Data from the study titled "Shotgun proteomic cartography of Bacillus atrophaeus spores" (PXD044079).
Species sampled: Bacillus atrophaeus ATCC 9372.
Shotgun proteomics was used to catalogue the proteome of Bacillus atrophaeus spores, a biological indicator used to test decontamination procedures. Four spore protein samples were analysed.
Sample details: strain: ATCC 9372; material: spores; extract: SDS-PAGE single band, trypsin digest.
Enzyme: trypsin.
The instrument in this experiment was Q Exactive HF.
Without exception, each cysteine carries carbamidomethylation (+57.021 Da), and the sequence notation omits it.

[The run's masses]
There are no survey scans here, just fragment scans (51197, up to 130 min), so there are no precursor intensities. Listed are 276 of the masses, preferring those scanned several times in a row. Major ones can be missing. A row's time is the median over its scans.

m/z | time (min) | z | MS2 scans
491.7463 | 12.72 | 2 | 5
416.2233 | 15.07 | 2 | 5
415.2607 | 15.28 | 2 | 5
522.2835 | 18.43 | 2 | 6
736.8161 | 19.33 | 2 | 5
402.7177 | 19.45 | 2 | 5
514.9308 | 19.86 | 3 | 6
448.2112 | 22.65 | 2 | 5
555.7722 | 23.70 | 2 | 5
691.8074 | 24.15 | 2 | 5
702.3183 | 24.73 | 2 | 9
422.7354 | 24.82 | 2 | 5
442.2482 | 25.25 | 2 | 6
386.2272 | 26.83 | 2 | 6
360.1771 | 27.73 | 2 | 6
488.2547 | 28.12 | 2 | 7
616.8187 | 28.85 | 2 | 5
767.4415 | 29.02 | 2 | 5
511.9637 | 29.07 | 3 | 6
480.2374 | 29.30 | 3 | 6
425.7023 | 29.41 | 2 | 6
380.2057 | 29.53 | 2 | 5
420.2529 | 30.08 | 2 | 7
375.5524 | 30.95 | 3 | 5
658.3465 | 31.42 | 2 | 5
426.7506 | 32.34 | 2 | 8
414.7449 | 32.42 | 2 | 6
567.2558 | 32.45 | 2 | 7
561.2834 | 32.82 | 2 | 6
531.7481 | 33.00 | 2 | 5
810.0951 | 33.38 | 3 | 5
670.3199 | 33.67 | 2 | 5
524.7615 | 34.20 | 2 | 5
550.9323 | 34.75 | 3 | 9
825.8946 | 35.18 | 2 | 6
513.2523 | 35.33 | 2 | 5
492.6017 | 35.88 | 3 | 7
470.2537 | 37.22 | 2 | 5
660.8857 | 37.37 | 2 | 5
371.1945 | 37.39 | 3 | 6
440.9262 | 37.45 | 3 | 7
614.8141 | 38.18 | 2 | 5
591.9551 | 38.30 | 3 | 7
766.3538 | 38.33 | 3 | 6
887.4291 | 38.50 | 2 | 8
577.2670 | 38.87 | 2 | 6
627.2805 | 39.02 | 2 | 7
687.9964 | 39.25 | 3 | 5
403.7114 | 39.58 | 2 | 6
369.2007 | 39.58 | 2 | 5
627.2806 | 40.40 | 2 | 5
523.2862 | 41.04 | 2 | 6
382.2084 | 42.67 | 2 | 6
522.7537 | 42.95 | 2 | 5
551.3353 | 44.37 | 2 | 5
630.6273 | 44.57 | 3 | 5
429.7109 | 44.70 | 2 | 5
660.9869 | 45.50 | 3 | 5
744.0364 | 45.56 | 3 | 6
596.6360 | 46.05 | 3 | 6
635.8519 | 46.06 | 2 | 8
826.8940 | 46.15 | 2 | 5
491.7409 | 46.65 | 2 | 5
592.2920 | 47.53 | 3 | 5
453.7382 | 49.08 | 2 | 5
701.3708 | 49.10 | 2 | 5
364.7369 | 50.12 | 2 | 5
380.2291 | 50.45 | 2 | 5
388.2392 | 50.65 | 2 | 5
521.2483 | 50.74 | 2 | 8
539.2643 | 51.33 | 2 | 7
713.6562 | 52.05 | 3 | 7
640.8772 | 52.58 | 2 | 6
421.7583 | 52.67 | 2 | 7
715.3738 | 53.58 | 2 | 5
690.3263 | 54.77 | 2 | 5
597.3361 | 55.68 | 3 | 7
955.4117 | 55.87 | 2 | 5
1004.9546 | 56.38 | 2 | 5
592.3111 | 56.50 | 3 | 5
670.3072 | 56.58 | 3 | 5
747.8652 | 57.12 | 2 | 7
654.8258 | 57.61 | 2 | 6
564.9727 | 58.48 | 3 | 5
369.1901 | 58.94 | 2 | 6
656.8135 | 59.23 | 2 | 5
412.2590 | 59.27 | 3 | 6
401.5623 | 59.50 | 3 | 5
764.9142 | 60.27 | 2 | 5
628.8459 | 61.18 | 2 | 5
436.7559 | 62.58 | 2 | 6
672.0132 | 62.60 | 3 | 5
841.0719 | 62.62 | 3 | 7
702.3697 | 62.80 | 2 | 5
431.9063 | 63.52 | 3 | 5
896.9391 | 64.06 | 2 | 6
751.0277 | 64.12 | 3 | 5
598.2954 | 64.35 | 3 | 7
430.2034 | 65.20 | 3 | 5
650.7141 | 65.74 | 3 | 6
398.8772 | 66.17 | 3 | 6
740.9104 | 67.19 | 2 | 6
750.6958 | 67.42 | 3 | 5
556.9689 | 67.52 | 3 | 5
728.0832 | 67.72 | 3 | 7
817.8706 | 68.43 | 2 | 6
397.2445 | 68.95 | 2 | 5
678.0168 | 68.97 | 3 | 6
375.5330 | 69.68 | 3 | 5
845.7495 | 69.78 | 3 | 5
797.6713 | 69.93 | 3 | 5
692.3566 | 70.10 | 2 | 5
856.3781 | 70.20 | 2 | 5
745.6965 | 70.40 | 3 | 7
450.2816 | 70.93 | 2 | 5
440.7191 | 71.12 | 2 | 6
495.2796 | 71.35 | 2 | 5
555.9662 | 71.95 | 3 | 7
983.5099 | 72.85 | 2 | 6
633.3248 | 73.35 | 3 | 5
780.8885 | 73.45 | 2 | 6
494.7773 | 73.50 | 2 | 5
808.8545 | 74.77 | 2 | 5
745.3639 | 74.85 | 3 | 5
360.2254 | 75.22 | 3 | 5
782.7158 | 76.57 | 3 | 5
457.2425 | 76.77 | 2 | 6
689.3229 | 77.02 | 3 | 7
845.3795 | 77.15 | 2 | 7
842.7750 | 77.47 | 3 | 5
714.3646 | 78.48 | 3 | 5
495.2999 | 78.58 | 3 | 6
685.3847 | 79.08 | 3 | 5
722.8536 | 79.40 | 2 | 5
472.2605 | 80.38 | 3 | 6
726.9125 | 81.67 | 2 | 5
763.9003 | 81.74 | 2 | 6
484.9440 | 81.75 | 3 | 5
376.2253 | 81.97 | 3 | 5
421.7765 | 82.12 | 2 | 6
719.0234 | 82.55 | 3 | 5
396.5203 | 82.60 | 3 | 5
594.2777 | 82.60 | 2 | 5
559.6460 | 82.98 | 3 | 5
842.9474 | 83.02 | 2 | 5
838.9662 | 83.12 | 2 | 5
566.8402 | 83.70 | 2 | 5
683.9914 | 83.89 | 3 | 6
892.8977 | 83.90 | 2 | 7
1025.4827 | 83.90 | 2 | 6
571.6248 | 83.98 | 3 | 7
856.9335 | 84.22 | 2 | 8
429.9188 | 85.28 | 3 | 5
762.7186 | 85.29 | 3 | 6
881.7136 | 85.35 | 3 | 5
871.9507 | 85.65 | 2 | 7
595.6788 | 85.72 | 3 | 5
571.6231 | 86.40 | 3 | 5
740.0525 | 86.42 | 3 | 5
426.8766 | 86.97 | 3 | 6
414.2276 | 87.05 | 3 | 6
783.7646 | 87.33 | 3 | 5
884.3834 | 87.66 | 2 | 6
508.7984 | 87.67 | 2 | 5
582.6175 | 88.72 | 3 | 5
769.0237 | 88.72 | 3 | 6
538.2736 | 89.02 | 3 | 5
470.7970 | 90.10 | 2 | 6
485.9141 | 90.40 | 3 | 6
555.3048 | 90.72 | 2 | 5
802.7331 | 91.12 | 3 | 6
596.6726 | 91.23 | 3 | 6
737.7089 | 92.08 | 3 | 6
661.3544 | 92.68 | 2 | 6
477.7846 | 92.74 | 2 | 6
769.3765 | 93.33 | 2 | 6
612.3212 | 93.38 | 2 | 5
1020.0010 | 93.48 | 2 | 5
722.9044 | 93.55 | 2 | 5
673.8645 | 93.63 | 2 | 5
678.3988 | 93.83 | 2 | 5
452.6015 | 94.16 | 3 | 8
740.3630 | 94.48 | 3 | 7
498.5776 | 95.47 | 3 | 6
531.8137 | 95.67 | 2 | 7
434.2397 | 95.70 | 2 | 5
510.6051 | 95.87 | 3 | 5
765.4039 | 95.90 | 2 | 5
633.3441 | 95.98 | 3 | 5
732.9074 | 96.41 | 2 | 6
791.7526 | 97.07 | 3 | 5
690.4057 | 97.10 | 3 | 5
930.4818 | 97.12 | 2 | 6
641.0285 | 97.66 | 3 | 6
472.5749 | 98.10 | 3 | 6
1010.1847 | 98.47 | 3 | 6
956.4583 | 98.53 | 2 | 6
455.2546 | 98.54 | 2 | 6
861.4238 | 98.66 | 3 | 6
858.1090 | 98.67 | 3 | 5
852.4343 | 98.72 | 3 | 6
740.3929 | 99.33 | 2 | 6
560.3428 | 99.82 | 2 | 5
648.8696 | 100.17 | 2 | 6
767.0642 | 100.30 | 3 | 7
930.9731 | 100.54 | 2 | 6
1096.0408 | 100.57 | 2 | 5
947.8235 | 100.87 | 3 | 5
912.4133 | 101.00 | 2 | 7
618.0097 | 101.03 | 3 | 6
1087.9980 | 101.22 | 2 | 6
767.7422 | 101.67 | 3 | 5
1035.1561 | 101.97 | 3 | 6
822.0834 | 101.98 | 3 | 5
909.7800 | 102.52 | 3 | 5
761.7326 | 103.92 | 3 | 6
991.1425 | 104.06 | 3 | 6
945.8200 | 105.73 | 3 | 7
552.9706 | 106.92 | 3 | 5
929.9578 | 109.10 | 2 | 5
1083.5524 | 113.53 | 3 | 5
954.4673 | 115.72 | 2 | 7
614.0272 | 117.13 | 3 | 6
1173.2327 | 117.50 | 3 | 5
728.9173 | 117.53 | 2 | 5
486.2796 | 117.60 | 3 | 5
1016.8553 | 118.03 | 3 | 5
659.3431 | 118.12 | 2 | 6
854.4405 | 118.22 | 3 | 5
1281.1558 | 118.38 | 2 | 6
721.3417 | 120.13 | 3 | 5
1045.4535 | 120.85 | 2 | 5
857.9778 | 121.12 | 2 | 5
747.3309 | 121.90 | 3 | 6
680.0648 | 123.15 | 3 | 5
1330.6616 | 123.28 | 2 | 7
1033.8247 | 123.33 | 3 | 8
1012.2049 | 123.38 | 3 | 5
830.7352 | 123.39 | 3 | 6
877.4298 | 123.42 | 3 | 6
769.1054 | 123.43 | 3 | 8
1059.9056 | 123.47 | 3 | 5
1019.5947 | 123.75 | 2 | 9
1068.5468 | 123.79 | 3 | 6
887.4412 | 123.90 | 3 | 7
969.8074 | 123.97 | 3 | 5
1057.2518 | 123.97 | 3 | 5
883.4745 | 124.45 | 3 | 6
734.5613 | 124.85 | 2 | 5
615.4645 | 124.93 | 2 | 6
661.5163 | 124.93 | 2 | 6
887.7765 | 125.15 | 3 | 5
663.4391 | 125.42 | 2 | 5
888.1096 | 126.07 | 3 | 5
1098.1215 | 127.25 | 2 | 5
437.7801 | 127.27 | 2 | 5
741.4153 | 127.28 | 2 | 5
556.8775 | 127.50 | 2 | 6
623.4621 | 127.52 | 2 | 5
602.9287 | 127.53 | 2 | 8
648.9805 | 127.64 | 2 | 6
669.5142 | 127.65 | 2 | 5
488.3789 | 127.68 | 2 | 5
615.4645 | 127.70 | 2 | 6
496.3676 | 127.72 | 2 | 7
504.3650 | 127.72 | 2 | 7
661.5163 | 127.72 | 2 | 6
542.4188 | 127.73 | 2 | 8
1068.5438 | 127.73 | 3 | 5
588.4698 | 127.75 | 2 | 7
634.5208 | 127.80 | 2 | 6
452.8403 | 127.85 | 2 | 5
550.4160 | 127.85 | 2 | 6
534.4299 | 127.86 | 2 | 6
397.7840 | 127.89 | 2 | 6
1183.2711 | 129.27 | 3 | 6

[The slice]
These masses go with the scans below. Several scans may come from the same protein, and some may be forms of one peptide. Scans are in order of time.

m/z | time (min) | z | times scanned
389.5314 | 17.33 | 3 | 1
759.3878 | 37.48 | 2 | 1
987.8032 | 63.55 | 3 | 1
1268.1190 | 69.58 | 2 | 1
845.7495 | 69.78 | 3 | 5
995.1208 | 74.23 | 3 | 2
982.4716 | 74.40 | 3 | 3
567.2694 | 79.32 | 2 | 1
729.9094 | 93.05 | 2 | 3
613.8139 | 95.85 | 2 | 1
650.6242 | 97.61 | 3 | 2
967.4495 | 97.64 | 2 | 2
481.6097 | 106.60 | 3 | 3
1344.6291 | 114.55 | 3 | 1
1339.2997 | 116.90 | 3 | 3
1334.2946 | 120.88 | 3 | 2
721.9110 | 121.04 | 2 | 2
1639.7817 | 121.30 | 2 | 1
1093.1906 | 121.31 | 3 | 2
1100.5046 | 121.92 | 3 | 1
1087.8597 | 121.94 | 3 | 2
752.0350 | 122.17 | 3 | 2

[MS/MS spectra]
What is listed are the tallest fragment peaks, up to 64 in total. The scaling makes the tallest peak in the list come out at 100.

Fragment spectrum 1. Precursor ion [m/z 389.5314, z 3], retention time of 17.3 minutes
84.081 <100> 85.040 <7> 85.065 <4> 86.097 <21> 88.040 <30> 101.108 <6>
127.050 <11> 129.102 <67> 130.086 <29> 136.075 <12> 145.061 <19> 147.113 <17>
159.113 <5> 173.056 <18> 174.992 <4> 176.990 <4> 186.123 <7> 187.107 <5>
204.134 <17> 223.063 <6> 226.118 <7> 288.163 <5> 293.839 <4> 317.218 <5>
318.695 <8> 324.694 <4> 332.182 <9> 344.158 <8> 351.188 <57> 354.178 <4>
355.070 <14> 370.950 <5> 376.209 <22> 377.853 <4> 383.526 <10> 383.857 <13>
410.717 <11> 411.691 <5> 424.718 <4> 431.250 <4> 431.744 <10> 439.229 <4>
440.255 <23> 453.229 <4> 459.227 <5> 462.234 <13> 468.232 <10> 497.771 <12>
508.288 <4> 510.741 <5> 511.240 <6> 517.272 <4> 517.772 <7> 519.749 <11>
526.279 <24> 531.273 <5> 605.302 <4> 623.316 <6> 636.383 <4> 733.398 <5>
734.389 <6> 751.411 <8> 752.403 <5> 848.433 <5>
Match: DGDKDRYLGK
Chance of being right: 99%
Alternatives: none
Labelled peaks:
immonium K-NH3: 84.081
immonium L/I: 86.097
a1: 88.040
immonium K: 101.108
y1-H2O: 129.102
y1-NH3: 130.086
immonium Y: 136.075
a2: 145.061
y1: 147.113
y3 2+: 159.113
b2: 173.056
y2-H2O: 186.123
y2-NH3: 187.107
y2: 204.134
y7 3+: 293.839
y3: 317.218
y5 2+: 318.695
y8 3+: 332.182
b6 2+: 344.158
y9 3+: 351.188
y6 2+: 376.209
precursor-H2O 3+: 383.526
precursor-NH3 3+: 383.857
y7-H2O 2+: 431.250
y7-NH3 2+: 431.744
y7 2+: 440.255
y8 2+: 497.771
b9 2+: 510.741
b9 2+ M+1: 511.240
y9-H2O 2+: 517.272
y9-NH3 2+: 517.772
y9 2+: 526.279
y5: 636.383
y6-H2O: 733.398
y6-NH3: 734.389
y6: 751.411

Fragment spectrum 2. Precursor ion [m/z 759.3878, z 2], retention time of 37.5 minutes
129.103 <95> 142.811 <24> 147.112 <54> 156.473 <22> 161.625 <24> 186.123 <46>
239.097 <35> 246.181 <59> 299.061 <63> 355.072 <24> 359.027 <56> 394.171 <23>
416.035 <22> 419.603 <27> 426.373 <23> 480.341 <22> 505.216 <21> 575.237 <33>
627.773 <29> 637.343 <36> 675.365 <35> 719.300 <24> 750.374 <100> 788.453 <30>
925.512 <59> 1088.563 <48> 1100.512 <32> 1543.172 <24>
Match: EDGKYHLSGEGVVK
Chance of being right: 90%
Alternatives: none
Labelled peaks:
y1-H2O: 129.103
y1: 147.112
int(GK): 186.123
y2: 246.181
b5-H2O: 575.237
y12 2+: 637.343
y7: 675.365
precursor-H2O 2+: 750.374
y8: 788.453
y9: 925.512
y10: 1088.563

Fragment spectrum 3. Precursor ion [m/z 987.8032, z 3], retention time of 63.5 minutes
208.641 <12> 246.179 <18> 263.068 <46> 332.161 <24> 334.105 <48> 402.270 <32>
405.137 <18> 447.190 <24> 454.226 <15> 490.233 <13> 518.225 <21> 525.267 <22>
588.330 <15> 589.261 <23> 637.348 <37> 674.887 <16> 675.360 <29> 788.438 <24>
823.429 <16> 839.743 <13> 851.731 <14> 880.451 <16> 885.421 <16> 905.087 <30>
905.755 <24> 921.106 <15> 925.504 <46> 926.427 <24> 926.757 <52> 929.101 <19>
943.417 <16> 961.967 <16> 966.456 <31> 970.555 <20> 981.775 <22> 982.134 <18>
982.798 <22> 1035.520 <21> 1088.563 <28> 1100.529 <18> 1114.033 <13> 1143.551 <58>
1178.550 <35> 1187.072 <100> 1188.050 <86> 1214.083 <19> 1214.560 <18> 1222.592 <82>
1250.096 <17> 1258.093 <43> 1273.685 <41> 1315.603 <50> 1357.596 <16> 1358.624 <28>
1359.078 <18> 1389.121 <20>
Relative to scan 2, the neutral mass is about 1443.63 Da heavier. Shared peaks include scan 2's y2, y7, y8, y9, y10 and y12 2+.
Match: LAM(+15.99)DAASSEFYNKEDGKYHLSGEGVVK
Chance of being right: 99%
Alternatives: none
Labelled peaks:
y2: 246.179
int(M(+15.99)D): 263.068
b3: 332.161
int(AM(+15.99)D): 334.105
y4: 402.270
b4: 447.190
b5-CH4SO: 454.226
a5: 490.233
b5: 518.225
b6-CH4SO: 525.267
y6: 588.330
b6: 589.261
y12 2+: 637.348
y7: 675.360
y8: 788.438
y15 2+: 823.429
y16 2+: 880.451
y9: 925.504
y25 3+: 926.427
y25 3+ M+1: 926.757
y17 2+: 961.967
precursor-H2O 3+: 981.775
precursor-NH3 3+: 982.134
y18 2+: 1035.520
y10: 1088.563
y20 2+: 1143.551
b21-H2O 2+: 1178.550
y21 2+: 1187.072
y22-NH3 2+: 1214.083
y22 2+: 1222.592
y23 2+: 1258.093
y12: 1273.685
y24 2+: 1315.603
b25 2+: 1358.624
y25 2+: 1389.121

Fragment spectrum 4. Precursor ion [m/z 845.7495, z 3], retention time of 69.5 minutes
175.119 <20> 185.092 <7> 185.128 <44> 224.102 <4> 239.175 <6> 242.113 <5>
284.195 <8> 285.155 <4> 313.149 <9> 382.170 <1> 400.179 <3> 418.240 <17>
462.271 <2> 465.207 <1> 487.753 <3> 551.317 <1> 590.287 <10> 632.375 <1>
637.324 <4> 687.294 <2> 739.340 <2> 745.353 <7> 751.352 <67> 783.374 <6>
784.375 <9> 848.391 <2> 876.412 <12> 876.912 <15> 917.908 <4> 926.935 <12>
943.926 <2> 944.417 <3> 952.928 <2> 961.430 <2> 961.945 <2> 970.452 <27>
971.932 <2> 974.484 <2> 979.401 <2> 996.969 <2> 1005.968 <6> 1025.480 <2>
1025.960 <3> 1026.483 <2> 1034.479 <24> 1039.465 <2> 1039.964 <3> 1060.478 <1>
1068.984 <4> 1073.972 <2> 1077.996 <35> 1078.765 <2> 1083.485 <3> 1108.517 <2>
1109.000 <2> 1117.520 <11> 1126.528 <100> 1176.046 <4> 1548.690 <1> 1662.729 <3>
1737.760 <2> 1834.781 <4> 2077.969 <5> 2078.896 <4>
Match: ALVPSGASTGEYEAVELRDGDKDR
Chance of being right: 99%
Alternatives: none
Labelled peaks:
y1: 175.119
int(PS): 185.092
b2: 185.128
int(PSG-H2O): 224.102
int(PSG): 242.113
b3: 284.195
int(PSGA): 313.149
int(PSGAS): 400.179
y3: 418.240
y8 2+: 487.753
y5: 590.287
y11 2+: 637.324
y21 3+: 751.352
y13 2+: 783.374
y22 3+: 784.375
y15 2+: 876.412
y15 2+ M+1: 876.912
y16 2+: 926.935
y17-NH3 2+: 961.945
y17 2+: 970.452
y18-H2O 2+: 996.969
y18 2+: 1005.968
y19-H2O 2+: 1025.480
y19-NH3 2+: 1025.960
y19 2+: 1034.479
y20-H2O 2+: 1068.984
y20 2+: 1077.996
y21-H2O 2+: 1117.520
y21 2+: 1126.528
y22 2+: 1176.046

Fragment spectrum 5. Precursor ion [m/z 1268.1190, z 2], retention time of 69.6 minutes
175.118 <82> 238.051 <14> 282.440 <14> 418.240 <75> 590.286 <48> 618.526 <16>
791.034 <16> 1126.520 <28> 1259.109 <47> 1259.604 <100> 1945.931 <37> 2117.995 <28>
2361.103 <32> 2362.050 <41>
Same neutral mass as scan 4, in a different charge state and at about the same time. The peaks in common include that scan's y1, y3, y5 and y21 2+.
Match: ALVPSGASTGEYEAVELRDGDKDR
Chance of being right: 60%
Alternatives: none
Labelled peaks:
y1: 175.118
y3: 418.240
y5: 590.286
y21 2+: 1126.520
precursor-H2O 2+: 1259.109
precursor-NH3 2+: 1259.604
b19: 1945.931
b21: 2117.995
b23: 2361.103

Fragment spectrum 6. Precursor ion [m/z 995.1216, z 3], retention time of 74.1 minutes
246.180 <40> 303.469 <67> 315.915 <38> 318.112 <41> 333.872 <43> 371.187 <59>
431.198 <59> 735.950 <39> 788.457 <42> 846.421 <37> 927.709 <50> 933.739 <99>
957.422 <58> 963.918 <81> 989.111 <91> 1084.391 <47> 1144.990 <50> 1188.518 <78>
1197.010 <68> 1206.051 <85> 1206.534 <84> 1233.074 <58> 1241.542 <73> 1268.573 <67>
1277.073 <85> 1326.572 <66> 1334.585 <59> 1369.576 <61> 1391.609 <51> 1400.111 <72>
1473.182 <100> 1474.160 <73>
Match: LAMDAASSEFYNKEDGKYHLSGEGVVK with a calcium ion in place of two protons (+37.947 Da); the site is not settled
Chance of being right: 40%
Alternatives: none
Labelled peaks:
y2: 246.180
int(AMD): 318.112
b4: 431.198
y8: 788.457
y25 3+: 933.739
y26 3+: 957.422
precursor-H2O 3+: 989.111
y21 2+: 1206.051
y22-NH3 2+: 1233.074
y22 2+: 1241.542
y23-NH3 2+: 1268.573
y23 2+: 1277.073
y24 2+: 1334.585
b25 2+: 1369.576
y25-NH3 2+: 1391.609
y25 2+: 1400.111

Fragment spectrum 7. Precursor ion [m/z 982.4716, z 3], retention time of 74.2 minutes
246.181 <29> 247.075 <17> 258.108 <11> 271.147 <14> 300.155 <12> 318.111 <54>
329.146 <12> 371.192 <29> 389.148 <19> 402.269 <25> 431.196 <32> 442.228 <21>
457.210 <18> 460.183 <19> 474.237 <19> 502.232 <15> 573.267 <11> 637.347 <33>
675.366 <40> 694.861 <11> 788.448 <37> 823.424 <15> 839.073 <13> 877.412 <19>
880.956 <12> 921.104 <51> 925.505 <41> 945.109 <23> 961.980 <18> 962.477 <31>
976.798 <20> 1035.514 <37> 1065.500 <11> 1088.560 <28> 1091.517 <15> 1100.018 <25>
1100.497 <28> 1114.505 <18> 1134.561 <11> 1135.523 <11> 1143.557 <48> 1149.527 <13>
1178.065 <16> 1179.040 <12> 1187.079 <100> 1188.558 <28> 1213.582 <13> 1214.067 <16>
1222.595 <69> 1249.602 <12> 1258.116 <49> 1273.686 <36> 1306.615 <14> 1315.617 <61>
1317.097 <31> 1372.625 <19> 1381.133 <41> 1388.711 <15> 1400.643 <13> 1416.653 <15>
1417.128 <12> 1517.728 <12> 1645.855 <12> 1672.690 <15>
Against scan 3, this peptide measures about 15.99 Da lighter. Shared peaks include that scan's y15 2+, y17 2+, y18 2+, y20 2+, y21 2+, y22 2+, y23 2+ and y24 2+. Moved by the same mass, divided by the ion's charge: that scan's b4 to 431.196, b5 to 502.232, b6 to 573.267, y25 2+ to 1381.133.
Match: LAMDAASSEFYNKEDGKYHLSGEGVVK
Chance of being right: 99%
Alternatives: none
Labelled peaks:
y2: 246.181
int(MD): 247.075
int(DAA): 258.108
int(AMD): 318.111
int(AMDA): 389.148
y4: 402.269
b4: 431.196
a5: 474.237
b5: 502.232
b6: 573.267
y12 2+: 637.347
y7: 675.366
y13 2+: 694.861
y8: 788.448
y15 2+: 823.424
y24 3+: 877.412
y9: 925.505
y17 2+: 961.980
y17 2+ M+1: 962.477
precursor-NH3 3+: 976.798
y18 2+: 1035.514
y10: 1088.560
y19-NH3 2+: 1091.517
y20 2+: 1143.557
y21-H2O 2+: 1178.065
y21 2+: 1187.079
y22-H2O 2+: 1213.582
y22-NH3 2+: 1214.067
y22 2+: 1222.595
y23-NH3 2+: 1249.602
y23 2+: 1258.116
y12: 1273.686
y24-H2O 2+: 1306.615
y24 2+: 1315.617
y25-NH3 2+: 1372.625
y25 2+: 1381.133
y13: 1388.711
y26 2+: 1416.653
y15: 1645.855
b15: 1672.690

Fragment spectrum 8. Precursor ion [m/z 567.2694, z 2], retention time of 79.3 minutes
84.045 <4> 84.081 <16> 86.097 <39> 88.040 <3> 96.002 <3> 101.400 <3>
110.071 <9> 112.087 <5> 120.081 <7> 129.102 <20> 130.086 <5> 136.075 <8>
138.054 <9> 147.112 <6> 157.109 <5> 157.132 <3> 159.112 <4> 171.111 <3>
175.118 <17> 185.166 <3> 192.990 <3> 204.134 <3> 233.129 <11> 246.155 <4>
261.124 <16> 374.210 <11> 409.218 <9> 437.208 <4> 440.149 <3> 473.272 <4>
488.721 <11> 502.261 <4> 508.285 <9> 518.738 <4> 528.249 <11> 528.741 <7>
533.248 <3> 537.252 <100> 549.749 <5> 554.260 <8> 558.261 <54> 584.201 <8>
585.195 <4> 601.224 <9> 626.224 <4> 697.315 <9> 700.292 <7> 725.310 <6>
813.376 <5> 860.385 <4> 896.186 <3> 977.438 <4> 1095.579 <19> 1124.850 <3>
Match: PYIVDVYAR, carrying a calcium ion in place of two protons (+37.947 Da) at an undetermined site
Chance of being right: 90%
Alternatives: none
Labelled peaks:
immonium L/I: 86.097
immonium R-NH3: 112.087
immonium Y: 136.075
y1-H2O: 157.109
y1: 175.118
a2: 233.129
y2: 246.155
b2: 261.124
b3: 374.210
y3: 409.218
y7 2+: 437.208
b4: 473.272
y4: 508.285
y8 2+: 518.738
precursor-H2O 2+: 558.261
a6: 697.315
b6: 725.310

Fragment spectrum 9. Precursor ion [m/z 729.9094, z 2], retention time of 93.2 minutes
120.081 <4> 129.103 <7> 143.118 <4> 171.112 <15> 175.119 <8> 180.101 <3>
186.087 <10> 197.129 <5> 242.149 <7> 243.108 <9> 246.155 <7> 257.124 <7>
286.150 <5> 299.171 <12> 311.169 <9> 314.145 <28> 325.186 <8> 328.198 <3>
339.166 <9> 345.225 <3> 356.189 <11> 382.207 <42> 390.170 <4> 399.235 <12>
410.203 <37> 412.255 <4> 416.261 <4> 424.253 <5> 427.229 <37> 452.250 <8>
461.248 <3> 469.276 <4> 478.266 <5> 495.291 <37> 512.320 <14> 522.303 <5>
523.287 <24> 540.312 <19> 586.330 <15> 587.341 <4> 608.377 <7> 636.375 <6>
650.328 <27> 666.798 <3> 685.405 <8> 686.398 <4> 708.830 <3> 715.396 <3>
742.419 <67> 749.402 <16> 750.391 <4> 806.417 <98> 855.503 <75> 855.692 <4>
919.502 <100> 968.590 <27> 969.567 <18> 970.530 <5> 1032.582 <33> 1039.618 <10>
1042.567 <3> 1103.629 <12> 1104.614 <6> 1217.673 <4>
Match: LGANAILGVSM(+15.99)AVAR
Chance of being right: 99%
Alternatives: none
Labelled peaks:
a2: 143.118
b2: 171.112
y1: 175.119
int(AN): 186.087
b3: 242.149
int(GAN): 243.108
y2: 246.155
int(ANA): 257.124
int(NAI): 299.171
int(GANA): 314.145
y3-NH3: 328.198
b4-NH3: 339.166
y3: 345.225
b4: 356.189
y4-NH3: 399.235
b5-NH3: 410.203
int(NAIL): 412.255
y4: 416.261
b5: 427.229
a6: 512.320
b6-H2O: 522.303
b6-NH3: 523.287
b6: 540.312
y6-CH4SO: 586.330
b7-NH3: 636.375
y6: 650.328
y8-CH4SO: 742.419
y7: 749.402
y8: 806.417
y9-CH4SO: 855.503
y9: 919.502
y10-CH4SO: 968.590
y10: 1032.582
y11-CH4SO: 1039.618
y11: 1103.629
y12: 1217.673

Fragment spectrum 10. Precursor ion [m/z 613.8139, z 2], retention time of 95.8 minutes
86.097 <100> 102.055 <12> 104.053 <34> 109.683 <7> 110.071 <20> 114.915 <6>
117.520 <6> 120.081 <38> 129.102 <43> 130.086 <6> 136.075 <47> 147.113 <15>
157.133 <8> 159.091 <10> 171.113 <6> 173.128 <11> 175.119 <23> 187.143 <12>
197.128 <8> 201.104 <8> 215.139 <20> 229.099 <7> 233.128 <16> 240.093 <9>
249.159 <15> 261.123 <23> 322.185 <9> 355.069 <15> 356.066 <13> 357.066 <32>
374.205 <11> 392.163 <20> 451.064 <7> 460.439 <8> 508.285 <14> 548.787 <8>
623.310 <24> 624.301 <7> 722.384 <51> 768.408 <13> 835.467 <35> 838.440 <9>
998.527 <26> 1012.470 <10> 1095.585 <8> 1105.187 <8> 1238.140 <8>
Match: MPYIVDVYAR
Chance of being right: 99%
Alternatives: none
Labelled peaks:
immonium L/I: 86.097
immonium M: 104.053
immonium Y: 136.075
y1: 175.119
a2: 201.104
b2: 229.099
int(PY-CO): 233.128
int(PY): 261.123
int(PYI): 374.205
b3: 392.163
y4: 508.285
y5: 623.310
y6: 722.384
y7: 835.467
y8: 998.527
y9: 1095.585

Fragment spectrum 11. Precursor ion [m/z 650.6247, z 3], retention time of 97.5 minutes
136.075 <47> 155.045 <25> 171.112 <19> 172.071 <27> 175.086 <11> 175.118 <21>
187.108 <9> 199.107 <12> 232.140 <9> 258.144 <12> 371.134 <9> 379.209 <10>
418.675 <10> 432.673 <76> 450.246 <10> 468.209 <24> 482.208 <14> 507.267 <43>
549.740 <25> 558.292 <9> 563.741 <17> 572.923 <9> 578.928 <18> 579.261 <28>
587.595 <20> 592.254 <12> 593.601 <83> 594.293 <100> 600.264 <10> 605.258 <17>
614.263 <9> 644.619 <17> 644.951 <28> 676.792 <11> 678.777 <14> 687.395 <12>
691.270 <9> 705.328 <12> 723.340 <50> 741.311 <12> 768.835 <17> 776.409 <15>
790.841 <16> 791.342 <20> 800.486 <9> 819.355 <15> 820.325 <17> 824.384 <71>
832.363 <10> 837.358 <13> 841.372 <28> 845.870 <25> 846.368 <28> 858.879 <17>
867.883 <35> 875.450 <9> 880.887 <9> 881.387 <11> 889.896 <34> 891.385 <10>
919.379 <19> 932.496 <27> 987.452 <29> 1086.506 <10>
Match: GNPTVEVEVYTESGAFGR with a calcium ion in place of two protons (+37.947 Da) (unlocalised)
Chance of being right: 90%
Alternatives: none
Labelled peaks:
immonium Y: 136.075
b2-NH3: 155.045
int(PT-CO): 171.112
b2: 172.071
y1: 175.118
int(PT): 199.107
y2: 232.140
y3: 379.209
y4: 450.246
y5: 507.267
y16 3+: 593.601
y6: 594.293
precursor-H2O 3+: 644.619
precursor-NH3 3+: 644.951
y12 2+: 676.792
y7-H2O: 705.328
y7: 723.340
y13 2+: 741.311
y14 2+: 790.841
y14 2+ M+1: 791.342
y8: 824.384
y15-H2O 2+: 832.363
y15 2+: 841.372
y16-H2O 2+: 880.887
y16-NH3 2+: 881.387
y16 2+: 889.896
y9: 987.452
y10: 1086.506

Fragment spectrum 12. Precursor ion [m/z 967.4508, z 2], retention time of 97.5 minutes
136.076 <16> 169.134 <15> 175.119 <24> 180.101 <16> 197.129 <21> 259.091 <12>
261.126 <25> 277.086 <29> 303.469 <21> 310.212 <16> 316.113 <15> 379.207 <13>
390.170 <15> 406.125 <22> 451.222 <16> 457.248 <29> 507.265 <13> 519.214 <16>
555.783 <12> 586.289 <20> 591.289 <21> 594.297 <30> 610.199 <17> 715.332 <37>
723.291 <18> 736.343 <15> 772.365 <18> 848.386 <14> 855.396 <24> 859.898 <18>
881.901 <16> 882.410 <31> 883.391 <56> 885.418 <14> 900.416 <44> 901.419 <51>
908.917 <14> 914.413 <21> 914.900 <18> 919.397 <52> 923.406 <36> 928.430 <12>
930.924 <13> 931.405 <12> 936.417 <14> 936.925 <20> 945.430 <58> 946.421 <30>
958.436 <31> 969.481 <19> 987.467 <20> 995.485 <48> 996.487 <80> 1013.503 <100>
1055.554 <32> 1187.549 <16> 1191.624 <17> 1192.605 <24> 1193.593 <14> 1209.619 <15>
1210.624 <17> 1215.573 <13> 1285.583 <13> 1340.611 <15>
Match: GNPTVEVEVYTESGAFGR + a sodium ion in place of a proton (+21.982 Da) (site open)
Chance of being right: 40%
Alternatives: none
Labelled peaks:
immonium Y: 136.076
y1: 175.119
y3: 379.207
b5-H2O: 451.222
y5: 507.265
y6: 594.297
b8: 848.386
y16 2+: 881.901
y16 2+ M+1: 882.410
precursor-H2O 2+: 958.436
y9: 987.467
y11: 1215.573
b12: 1340.611

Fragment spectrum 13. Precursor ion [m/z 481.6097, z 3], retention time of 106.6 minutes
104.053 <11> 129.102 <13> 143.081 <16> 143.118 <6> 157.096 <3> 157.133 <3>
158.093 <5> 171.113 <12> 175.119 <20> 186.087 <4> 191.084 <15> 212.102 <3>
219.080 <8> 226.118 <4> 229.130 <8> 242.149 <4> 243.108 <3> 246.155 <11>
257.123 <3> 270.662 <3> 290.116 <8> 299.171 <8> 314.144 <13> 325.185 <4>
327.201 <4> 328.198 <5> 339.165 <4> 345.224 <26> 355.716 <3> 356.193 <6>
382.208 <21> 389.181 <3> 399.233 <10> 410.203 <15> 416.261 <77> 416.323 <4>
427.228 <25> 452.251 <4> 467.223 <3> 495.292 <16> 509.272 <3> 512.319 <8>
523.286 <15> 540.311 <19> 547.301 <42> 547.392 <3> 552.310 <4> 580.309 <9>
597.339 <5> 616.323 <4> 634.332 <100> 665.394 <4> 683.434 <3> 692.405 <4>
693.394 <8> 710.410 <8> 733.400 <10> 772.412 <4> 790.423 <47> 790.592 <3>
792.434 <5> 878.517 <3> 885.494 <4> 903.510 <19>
Against scan 9, the neutral mass is about 16.00 Da lighter. The peaks in common include scan 9's b3, b4, b5, b6, y1, y2, y3 and y4. Shifted by that mass: that scan's y6 to 634.332, y7 to 733.400, y8 to 790.423, y9 to 903.510.
Match: LGANAILGVSMAVAR
Chance of being right: 99%
Alternatives: none
Labelled peaks:
immonium M: 104.053
int(GV-CO): 129.102
a2: 143.118
int(GV): 157.096
y1-NH3: 158.093
b2: 171.113
y1: 175.119
int(AN): 186.087
int(SM-CO): 191.084
int(SM): 219.080
y2-NH3: 229.130
b3: 242.149
int(GAN): 243.108
y2: 246.155
int(ANA): 257.123
int(SMA): 290.116
int(NAI): 299.171
int(GANA): 314.144
y3-NH3: 328.198
b4-NH3: 339.165
y3: 345.224
b4: 356.193
y4-NH3: 399.233
b5-NH3: 410.203
y4: 416.261
b5: 427.228
y9 2+: 452.251
a6: 512.319
b6-NH3: 523.286
b6: 540.311
y5: 547.301
y6-H2O: 616.323
y6: 634.332
b8-H2O: 692.405
b8-NH3: 693.394
b8: 710.410
y7: 733.400
y8-H2O: 772.412
y8: 790.423
b10-H2O: 878.517
y9-H2O: 885.494
y9: 903.510

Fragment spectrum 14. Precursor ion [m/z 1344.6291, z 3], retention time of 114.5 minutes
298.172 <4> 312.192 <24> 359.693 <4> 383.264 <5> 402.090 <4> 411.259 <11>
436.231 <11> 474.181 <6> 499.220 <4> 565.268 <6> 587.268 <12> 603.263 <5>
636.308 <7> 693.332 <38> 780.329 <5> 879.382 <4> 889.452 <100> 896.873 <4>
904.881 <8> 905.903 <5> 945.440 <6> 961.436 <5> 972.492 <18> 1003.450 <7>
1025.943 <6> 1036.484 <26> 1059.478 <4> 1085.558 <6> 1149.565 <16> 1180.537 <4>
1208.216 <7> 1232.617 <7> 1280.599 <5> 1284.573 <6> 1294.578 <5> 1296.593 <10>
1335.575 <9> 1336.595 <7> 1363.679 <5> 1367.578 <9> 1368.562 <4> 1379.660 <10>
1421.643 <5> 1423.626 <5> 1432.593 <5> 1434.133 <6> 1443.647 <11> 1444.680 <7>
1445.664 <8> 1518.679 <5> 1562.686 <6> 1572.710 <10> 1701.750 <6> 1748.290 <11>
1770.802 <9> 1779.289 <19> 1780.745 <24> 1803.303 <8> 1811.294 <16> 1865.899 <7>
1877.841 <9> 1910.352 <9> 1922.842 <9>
Match: TLPVPMMNIVNGGEHADNNVDIQEFM(+15.99)IM(+15.99)PVGAENFR
Chance of being right: 85%
Alternatives: none
Labelled peaks:
b3: 312.192
a4: 383.264
b4: 411.259
y3: 436.231
int(PMMN): 474.181
y4: 565.268
int(PMMNI): 587.268
y5: 636.308
y6: 693.332
y8: 889.452
y9-CH4SO: 972.492
y9: 1036.484
y10: 1149.565
y11: 1296.593
y13: 1572.710
y32 2+: 1811.294

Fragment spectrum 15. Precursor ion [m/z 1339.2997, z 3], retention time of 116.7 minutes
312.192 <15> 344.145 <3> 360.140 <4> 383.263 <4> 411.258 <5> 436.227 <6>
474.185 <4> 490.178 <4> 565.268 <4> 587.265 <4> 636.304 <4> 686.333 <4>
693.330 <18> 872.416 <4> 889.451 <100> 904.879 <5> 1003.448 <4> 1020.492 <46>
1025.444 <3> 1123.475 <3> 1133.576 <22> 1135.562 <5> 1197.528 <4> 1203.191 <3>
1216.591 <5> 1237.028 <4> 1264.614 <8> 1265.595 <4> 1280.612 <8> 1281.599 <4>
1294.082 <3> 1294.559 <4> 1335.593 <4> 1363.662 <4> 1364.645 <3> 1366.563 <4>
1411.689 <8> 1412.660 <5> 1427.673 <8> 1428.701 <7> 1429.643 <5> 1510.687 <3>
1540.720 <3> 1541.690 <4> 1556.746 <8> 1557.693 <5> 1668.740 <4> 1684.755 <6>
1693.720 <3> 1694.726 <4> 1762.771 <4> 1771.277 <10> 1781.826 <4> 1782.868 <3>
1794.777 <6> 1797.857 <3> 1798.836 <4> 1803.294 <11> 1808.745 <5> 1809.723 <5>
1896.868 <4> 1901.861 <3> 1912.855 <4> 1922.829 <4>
Match: TLPVPMM(+15.99)NIVNGGEHADNNVDIQEFMIMPVGAENFR
Chance of being right: 35%
Alternatives: TLPVPM(+15.99)MNIVNGGEHADNNVDIQEFMIMPVGAENFR 30%; TLPVPMMNIVNGGEHADNNVDIQEFM(+15.99)IMPVGAENFR 25%
The doubt is over which residue is modified.
Labelled peaks for the first candidate:
b3: 312.192
a4: 383.263
b4: 411.258
y3: 436.227
int(PMM(+15.99)N): 490.178
y4: 565.268
y5: 636.304
y6: 693.330
y8-NH3: 872.416
y8: 889.451
y9-NH3: 1003.448
y9: 1020.492
y10: 1133.576
y11: 1264.614
y22-NH3 2+: 1265.595
b24-H2O 2+: 1294.082
y12: 1411.689
y13: 1540.720
b33-H2O 2+: 1781.826
y32-NH3 2+: 1794.777
y32 2+: 1803.294
y16: 1896.868
b35-NH3 2+: 1912.855

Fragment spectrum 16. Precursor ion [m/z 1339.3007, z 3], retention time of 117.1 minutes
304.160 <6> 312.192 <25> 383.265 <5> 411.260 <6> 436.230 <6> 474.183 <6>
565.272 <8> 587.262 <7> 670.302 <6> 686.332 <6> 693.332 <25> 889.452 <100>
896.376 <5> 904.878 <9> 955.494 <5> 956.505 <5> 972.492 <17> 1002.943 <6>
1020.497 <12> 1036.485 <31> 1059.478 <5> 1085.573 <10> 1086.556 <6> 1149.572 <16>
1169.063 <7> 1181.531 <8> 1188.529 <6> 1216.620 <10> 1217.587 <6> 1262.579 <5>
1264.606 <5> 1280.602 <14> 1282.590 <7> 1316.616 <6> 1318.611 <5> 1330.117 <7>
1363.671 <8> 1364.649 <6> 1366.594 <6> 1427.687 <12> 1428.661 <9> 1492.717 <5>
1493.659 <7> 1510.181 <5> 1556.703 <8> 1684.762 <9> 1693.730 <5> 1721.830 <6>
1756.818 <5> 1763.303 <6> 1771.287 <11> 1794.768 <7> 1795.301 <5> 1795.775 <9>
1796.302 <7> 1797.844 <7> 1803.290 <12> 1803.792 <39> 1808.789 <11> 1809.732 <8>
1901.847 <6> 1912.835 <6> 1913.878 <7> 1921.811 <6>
Relative to scan 14, the neutral mass is about 15.99 Da lighter. Recurring here: that scan's b3, b4, y3, y4, y6, y8, y9 and y10. Moved by the same mass, divided by the ion's charge: scan 14's y11 to 1280.602, y13 to 1556.703, y32 2+ to 1803.290.
Match: TLPVPMMNIVNGGEHADNNVDIQEFMIM(+15.99)PVGAENFR
Chance of being right: 90%
Alternatives: none
Labelled peaks:
b3: 312.192
a4: 383.265
b4: 411.260
y3: 436.230
int(PMMN): 474.183
y4: 565.272
int(PVPMMN): 670.302
int(PMMNIV): 686.332
y6: 693.332
y8: 889.452
y9-CH4SO: 972.492
y9: 1036.485
y10-CH4SO: 1085.573
y10: 1149.572
y11-CH4SO: 1216.620
y11: 1280.602
y24-NH3 2+: 1366.594
y12: 1427.687
y13-CH4SO: 1492.717
y27 2+: 1510.181
y13: 1556.703
y14: 1684.762
y15: 1797.844
y32 2+: 1803.290
y32 2+ M+1: 1803.792

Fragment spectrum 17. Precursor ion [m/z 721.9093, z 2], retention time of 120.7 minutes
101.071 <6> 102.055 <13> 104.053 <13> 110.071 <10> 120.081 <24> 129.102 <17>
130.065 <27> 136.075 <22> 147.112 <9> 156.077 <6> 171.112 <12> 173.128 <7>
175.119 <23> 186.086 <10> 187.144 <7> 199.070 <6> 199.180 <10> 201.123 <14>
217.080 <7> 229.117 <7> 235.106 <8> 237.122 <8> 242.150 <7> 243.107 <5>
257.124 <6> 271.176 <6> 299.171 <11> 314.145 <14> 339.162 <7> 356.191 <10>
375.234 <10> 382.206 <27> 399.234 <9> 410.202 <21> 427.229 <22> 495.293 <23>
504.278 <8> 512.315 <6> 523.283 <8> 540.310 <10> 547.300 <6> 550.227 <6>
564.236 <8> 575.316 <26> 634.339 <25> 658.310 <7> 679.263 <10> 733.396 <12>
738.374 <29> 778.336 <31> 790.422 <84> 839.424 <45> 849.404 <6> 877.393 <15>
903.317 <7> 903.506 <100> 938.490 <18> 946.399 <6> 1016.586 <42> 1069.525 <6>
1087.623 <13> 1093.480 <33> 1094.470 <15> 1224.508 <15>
The same neutral mass as scan 13, in a different charge state, but 14 min later. Shared peaks include that scan's b5, b6, y1, y5, y6, y7, y8 and y9.
Match: LGANAILGVSMAVAR
Chance of being right: 99%
Alternatives: none
Labelled peaks:
immonium M: 104.053
b2: 171.112
y1: 175.119
int(AN): 186.086
b3: 242.150
int(GAN): 243.107
int(ANA): 257.124
int(NAI): 299.171
int(GANA): 314.145
b4-NH3: 339.162
b4: 356.191
y4-NH3: 399.234
b5-NH3: 410.202
b5: 427.229
a6: 512.315
b6-NH3: 523.283
b6: 540.310
y5: 547.300
y6: 634.339
y7: 733.396
y8: 790.422
y9: 903.506
y10: 1016.586
y11: 1087.623
Looks chimeric with: DRYDEVVSEMVTYAESLR/3 at m/z 721.34, with y3 375.234, y4 504.278, b4 550.227, y5 575.316, b5 679.263, y6 738.374, b6 778.336, y7 839.424, y8 938.490, y9 1069.525, b9 1093.480, b10 1224.508

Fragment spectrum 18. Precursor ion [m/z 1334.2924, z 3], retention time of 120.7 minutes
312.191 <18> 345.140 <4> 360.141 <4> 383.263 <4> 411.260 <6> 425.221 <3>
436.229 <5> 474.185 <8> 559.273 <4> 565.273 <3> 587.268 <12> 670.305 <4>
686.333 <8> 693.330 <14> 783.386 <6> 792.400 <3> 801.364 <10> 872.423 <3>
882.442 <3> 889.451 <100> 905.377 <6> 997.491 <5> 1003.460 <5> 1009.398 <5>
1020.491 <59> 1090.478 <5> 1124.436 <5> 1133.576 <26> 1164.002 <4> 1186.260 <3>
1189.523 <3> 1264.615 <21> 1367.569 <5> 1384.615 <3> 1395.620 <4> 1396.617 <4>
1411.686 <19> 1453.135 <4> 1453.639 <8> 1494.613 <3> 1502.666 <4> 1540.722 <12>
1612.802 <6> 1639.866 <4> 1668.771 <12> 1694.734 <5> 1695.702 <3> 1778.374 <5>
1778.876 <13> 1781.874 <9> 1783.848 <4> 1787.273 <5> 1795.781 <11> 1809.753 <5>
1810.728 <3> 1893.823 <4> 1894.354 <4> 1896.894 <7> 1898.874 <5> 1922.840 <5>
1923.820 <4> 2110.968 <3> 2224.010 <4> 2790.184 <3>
Relative to scan 16, the neutral mass is about 15.02 Da lighter. Shared peaks include that scan's b3, b4, y3, y4, y6 and y8. Shifted by that mass, divided by the ion's charge: that scan's y27 2+ to 1502.666.
Match: TLPVPMMNIVN(+0.98)GGEHADNNVDIQEFMIMPVGAENFR
Chance of being right: 90%
Alternatives: none
Labelled peaks:
b3: 312.191
int(PMM): 360.141
a4: 383.263
b4: 411.260
int(PVPM): 425.221
y3: 436.229
int(PMMN): 474.185
y4: 565.273
int(PMMNI): 587.268
int(PVPMMN): 670.305
int(PMMNIV): 686.333
y6: 693.330
y7: 792.400
y8-NH3: 872.423
y15-H2O 2+: 882.442
y8: 889.451
b19 2+: 1003.460
y9: 1020.491
y10: 1133.576
y11: 1264.615
y25 2+: 1395.620
y12: 1411.686
y26 2+: 1453.135
y26 2+ M+1: 1453.639
y27 2+: 1502.666
y13: 1540.722
y14: 1668.771
y15: 1781.874
y16: 1896.894

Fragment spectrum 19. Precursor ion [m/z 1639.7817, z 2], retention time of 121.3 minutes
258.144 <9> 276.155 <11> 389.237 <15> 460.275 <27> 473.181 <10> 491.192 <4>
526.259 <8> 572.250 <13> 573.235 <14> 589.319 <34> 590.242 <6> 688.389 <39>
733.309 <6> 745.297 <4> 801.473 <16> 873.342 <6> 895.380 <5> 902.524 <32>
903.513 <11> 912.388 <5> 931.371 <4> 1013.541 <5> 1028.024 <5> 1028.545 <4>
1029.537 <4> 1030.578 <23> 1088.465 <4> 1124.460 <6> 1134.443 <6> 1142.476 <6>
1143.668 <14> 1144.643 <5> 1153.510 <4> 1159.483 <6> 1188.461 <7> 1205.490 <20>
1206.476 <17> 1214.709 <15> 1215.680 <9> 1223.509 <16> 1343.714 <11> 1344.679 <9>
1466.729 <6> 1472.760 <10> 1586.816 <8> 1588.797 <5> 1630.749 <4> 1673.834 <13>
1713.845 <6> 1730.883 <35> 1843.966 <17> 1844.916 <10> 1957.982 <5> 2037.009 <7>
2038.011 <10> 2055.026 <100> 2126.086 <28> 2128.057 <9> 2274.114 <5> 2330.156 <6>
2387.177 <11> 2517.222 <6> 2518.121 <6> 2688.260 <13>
Match: GM(+15.99)NTAVGDEGGFAPNLGSNEEALQTIVEAIEK as its M+1 isotope
Chance of being right: 99%
Alternatives: none
Labelled peaks:
y2-H2O: 258.144
y2: 276.155
y3: 389.237
y4: 460.275
b5-H2O: 473.181
b5: 491.192
b6-CH4SO: 526.259
b6-H2O: 572.250
b6-NH3: 573.235
y5: 589.319
y6: 688.389
b8-NH3: 745.297
y7: 801.473
b9-H2O: 873.342
y8: 902.524
y9-NH3: 1013.541
y19 2+: 1028.024
y9: 1030.578
b12-CH4SO: 1088.465
b12-H2O: 1134.443
y10: 1143.668
b13-H2O: 1205.490
b13-NH3: 1206.476
y11: 1214.709
b13: 1223.509
y26 2+: 1344.679
y13: 1472.760
y14: 1586.816
precursor-NH3 2+: 1630.749
y15: 1673.834
y16-NH3: 1713.845
y16: 1730.883
y17: 1843.966
y18: 1957.982
y19-NH3: 2038.011
y19: 2055.026
y20: 2126.086
y22: 2330.156
y23: 2387.177
y26: 2688.260

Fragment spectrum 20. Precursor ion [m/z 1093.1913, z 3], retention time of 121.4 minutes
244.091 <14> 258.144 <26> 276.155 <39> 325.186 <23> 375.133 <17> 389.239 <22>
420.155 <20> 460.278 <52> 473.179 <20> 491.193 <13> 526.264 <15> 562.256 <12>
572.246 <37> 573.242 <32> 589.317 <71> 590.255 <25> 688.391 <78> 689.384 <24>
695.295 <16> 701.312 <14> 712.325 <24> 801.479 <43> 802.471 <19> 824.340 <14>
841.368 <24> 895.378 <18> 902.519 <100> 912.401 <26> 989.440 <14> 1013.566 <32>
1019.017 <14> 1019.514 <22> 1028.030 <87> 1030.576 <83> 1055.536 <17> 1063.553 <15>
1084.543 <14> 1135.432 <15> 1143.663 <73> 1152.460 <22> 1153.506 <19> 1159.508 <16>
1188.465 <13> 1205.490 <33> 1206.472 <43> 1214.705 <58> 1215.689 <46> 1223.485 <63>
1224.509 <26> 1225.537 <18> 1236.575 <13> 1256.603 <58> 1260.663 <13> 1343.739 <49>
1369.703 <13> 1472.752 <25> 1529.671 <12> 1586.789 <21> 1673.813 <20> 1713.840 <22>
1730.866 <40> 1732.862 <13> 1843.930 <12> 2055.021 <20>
Match: GM(+15.99)NTAVGDEGGFAPNLGSNEEALQTIVEAIEK
Chance of being right: 99%
Alternatives: none
Labelled peaks:
int(NE): 244.091
y2-H2O: 258.144
y2: 276.155
int(PNL): 325.186
y3: 389.239
b4: 420.155
y4: 460.278
b5-H2O: 473.179
b5: 491.193
b6-CH4SO: 526.264
b6-H2O: 572.246
b6-NH3: 573.242
y5: 589.317
b6: 590.255
y6: 688.391
y7: 801.479
y8: 902.519
y19-H2O 2+: 1019.017
y19-NH3 2+: 1019.514
y19 2+: 1028.030
y9: 1030.576
y20 2+: 1063.553
b12-NH3: 1135.432
y10: 1143.663
b12: 1152.460
b13-H2O: 1205.490
b13-NH3: 1206.472
y11: 1214.705
b13: 1223.485
y12: 1343.739
b16-H2O: 1529.671
y16-NH3: 1713.840
y16: 1730.866

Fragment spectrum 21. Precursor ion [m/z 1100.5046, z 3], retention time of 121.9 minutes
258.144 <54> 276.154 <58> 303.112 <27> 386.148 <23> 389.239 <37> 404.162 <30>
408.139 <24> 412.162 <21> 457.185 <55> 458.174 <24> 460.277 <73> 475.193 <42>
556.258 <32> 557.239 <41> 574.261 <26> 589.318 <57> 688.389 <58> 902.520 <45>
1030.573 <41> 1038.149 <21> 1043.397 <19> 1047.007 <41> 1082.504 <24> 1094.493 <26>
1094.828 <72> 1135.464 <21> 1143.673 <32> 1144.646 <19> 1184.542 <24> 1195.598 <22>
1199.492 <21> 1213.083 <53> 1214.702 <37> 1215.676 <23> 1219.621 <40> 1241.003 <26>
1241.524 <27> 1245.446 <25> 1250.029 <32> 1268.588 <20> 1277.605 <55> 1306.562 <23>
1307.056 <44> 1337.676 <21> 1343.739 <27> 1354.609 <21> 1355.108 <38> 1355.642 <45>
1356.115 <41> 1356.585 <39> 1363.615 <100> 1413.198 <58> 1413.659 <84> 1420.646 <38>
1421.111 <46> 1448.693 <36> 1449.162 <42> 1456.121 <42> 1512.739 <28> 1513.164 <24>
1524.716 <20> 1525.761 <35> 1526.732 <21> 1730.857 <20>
Relative to scan 20, the neutral mass is about 21.94 Da heavier. The peaks in common include scan 20's y5, y6, y8, y9, y10, y11, y12 and y16. Moved by the same mass: that scan's b13 to 1245.446.
Match: GMNTAVGDEGGFAPNLGSNEEALQTIVEAIEK plus a calcium ion in place of two protons (+37.947 Da), site not determined
Chance of being right: 90%
Alternatives: none
Labelled peaks:
y2-H2O: 258.144
y2: 276.154
b3: 303.112
b4-H2O: 386.148
y3: 389.239
b4: 404.162
b5-H2O: 457.185
b5-NH3: 458.174
y4: 460.277
b5: 475.193
b6-H2O: 556.258
b6-NH3: 557.239
b6: 574.261
y5: 589.318
y6: 688.389
y8: 902.520
y9: 1030.573
precursor-H2O 3+: 1094.493
precursor-NH3 3+: 1094.828
y10: 1143.673
y11: 1214.702
b13: 1245.446
y24-H2O 2+: 1268.588
y24 2+: 1277.605
y12: 1343.739
y26-H2O 2+: 1354.609
y26-NH3 2+: 1355.108
y26 2+: 1363.615
y28 2+: 1448.693
y16: 1730.857

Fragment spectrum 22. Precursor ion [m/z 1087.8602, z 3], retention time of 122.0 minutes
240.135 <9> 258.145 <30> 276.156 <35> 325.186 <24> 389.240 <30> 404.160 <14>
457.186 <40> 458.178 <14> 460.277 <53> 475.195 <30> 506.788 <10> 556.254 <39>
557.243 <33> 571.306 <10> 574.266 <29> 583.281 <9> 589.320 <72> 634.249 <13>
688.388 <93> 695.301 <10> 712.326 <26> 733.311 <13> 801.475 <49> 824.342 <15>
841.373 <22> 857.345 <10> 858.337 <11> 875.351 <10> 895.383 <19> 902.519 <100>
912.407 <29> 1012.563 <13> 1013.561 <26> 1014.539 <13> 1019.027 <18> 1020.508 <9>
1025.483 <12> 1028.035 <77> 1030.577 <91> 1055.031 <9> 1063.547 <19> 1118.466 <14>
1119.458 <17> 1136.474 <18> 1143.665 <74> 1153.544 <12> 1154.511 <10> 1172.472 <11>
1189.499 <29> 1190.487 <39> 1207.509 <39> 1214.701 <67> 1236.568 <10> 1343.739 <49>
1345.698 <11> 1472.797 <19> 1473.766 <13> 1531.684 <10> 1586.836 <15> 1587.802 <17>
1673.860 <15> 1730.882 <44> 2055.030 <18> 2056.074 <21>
Compared with scan 20, this peptide measures about 15.99 Da lighter. Recurring here: scan 20's y8, y9, y10, y11, y12, y16, y19 2+ and y20 2+. Shifted by that mass: that scan's b4 to 404.160, b5 to 475.195, b6 to 574.266, b12 to 1136.474, b13 to 1207.509.
Match: GMNTAVGDEGGFAPNLGSNEEALQTIVEAIEK
Chance of being right: 99%
Alternatives: none
Labelled peaks:
y2-H2O: 258.145
y2: 276.156
int(PNL): 325.186
y3: 389.240
b4: 404.160
b5-H2O: 457.186
y4: 460.277
b5: 475.195
y9-H2O 2+: 506.788
b6-H2O: 556.254
b6-NH3: 557.243
y5-H2O: 571.306
b6: 574.266
int(PNLGSN): 583.281
y5: 589.320
y6: 688.388
y7: 801.475
b9-H2O: 857.345
b9-NH3: 858.337
b9: 875.351
y8: 902.519
y9-H2O: 1012.563
y9-NH3: 1013.561
y19-H2O 2+: 1019.027
y19 2+: 1028.035
y9: 1030.577
y20-NH3 2+: 1055.031
y20 2+: 1063.547
b12-H2O: 1118.466
b12: 1136.474
y10: 1143.665
b13-H2O: 1189.499
b13-NH3: 1190.487
b13: 1207.509
y11: 1214.701
y12: 1343.739
y13: 1472.797
b16: 1531.684
y14: 1586.836
y15: 1673.860
y16: 1730.882

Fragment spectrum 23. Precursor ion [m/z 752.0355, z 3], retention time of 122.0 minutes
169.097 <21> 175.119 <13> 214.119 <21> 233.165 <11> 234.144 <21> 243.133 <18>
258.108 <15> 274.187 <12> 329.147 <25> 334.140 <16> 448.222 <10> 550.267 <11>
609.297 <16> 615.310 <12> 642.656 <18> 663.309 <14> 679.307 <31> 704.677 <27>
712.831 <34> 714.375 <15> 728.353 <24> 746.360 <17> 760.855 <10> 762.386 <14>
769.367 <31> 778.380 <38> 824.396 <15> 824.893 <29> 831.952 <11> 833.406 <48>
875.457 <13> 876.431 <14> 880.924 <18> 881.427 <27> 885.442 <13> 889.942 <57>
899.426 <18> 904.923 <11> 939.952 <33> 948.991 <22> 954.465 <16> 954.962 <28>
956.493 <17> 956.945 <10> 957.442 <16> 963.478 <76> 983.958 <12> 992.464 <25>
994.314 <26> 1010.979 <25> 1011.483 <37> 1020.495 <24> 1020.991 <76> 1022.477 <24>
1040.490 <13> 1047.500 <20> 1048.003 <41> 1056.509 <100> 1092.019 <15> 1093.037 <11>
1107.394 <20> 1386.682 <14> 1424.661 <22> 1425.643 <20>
Match: no peptide assigned

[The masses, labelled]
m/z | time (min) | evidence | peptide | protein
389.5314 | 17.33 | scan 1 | DGDKDRYLGK | eno
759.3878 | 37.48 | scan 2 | EDGKYHLSGEGVVK | eno
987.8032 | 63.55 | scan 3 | LAM(+15.99)DAASSEFYNKEDGKYHLSGEGVVK | eno
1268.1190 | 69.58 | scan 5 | ALVPSGASTGEYEAVELRDGDKDR (uncertain) | eno, if the peptide is right
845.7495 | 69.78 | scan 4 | ALVPSGASTGEYEAVELRDGDKDR | eno
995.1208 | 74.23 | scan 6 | LAMDAASSEFYNKEDGKYHLSGEGVVK, carrying a calcium ion in place of two protons (+37.947 Da) at an undetermined site (only a guess) | eno, if the peptide is right
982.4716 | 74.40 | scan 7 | LAMDAASSEFYNKEDGKYHLSGEGVVK | eno
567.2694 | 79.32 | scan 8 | PYIVDVYAR and a calcium ion in place of two protons (+37.947 Da), position not fixed by the fragments | eno
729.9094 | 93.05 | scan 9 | LGANAILGVSM(+15.99)AVAR | eno
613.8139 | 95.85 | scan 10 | MPYIVDVYAR | eno
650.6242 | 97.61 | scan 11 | GNPTVEVEVYTESGAFGR with a calcium ion in place of two protons (+37.947 Da); the site is not settled | eno
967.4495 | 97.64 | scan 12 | GNPTVEVEVYTESGAFGR with a sodium ion in place of a proton (+21.982 Da); the site is not settled (only a guess) | eno, if the peptide is right
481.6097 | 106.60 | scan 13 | LGANAILGVSMAVAR | eno
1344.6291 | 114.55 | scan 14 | TLPVPMMNIVNGGEHADNNVDIQEFM(+15.99)IM(+15.99)PVGAENFR | eno
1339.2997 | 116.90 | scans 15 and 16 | TLPVPMMNIVNGGEHADNNVDIQEFMIM(+15.99)PVGAENFR | eno
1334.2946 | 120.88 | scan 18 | TLPVPMMNIVN(+0.98)GGEHADNNVDIQEFMIMPVGAENFR | eno
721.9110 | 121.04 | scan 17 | LGANAILGVSMAVAR | eno
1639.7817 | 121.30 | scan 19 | GM(+15.99)NTAVGDEGGFAPNLGSNEEALQTIVEAIEK as its M+1 isotope | eno
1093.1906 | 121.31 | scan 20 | GM(+15.99)NTAVGDEGGFAPNLGSNEEALQTIVEAIEK | eno
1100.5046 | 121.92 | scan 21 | GMNTAVGDEGGFAPNLGSNEEALQTIVEAIEK with a calcium ion in place of two protons (+37.947 Da) (unlocalised) | eno
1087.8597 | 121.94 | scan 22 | GMNTAVGDEGGFAPNLGSNEEALQTIVEAIEK | eno
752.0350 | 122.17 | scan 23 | unknown | -

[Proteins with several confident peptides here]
- Scans 1, 2, 3, 4, 7, 8, 9, 10, 11, 13, 14, 15, 16, 17, 18, 19, 20, 21 and 22: 10 peptides of Enolase (eno, A0ABN3ZFQ3). These scans cover residues 1-10, 17-62, 106-120, 141-176, 197-228 and 239-265 of its 430 residues. Scans 5, 6 and 12 may belong here too.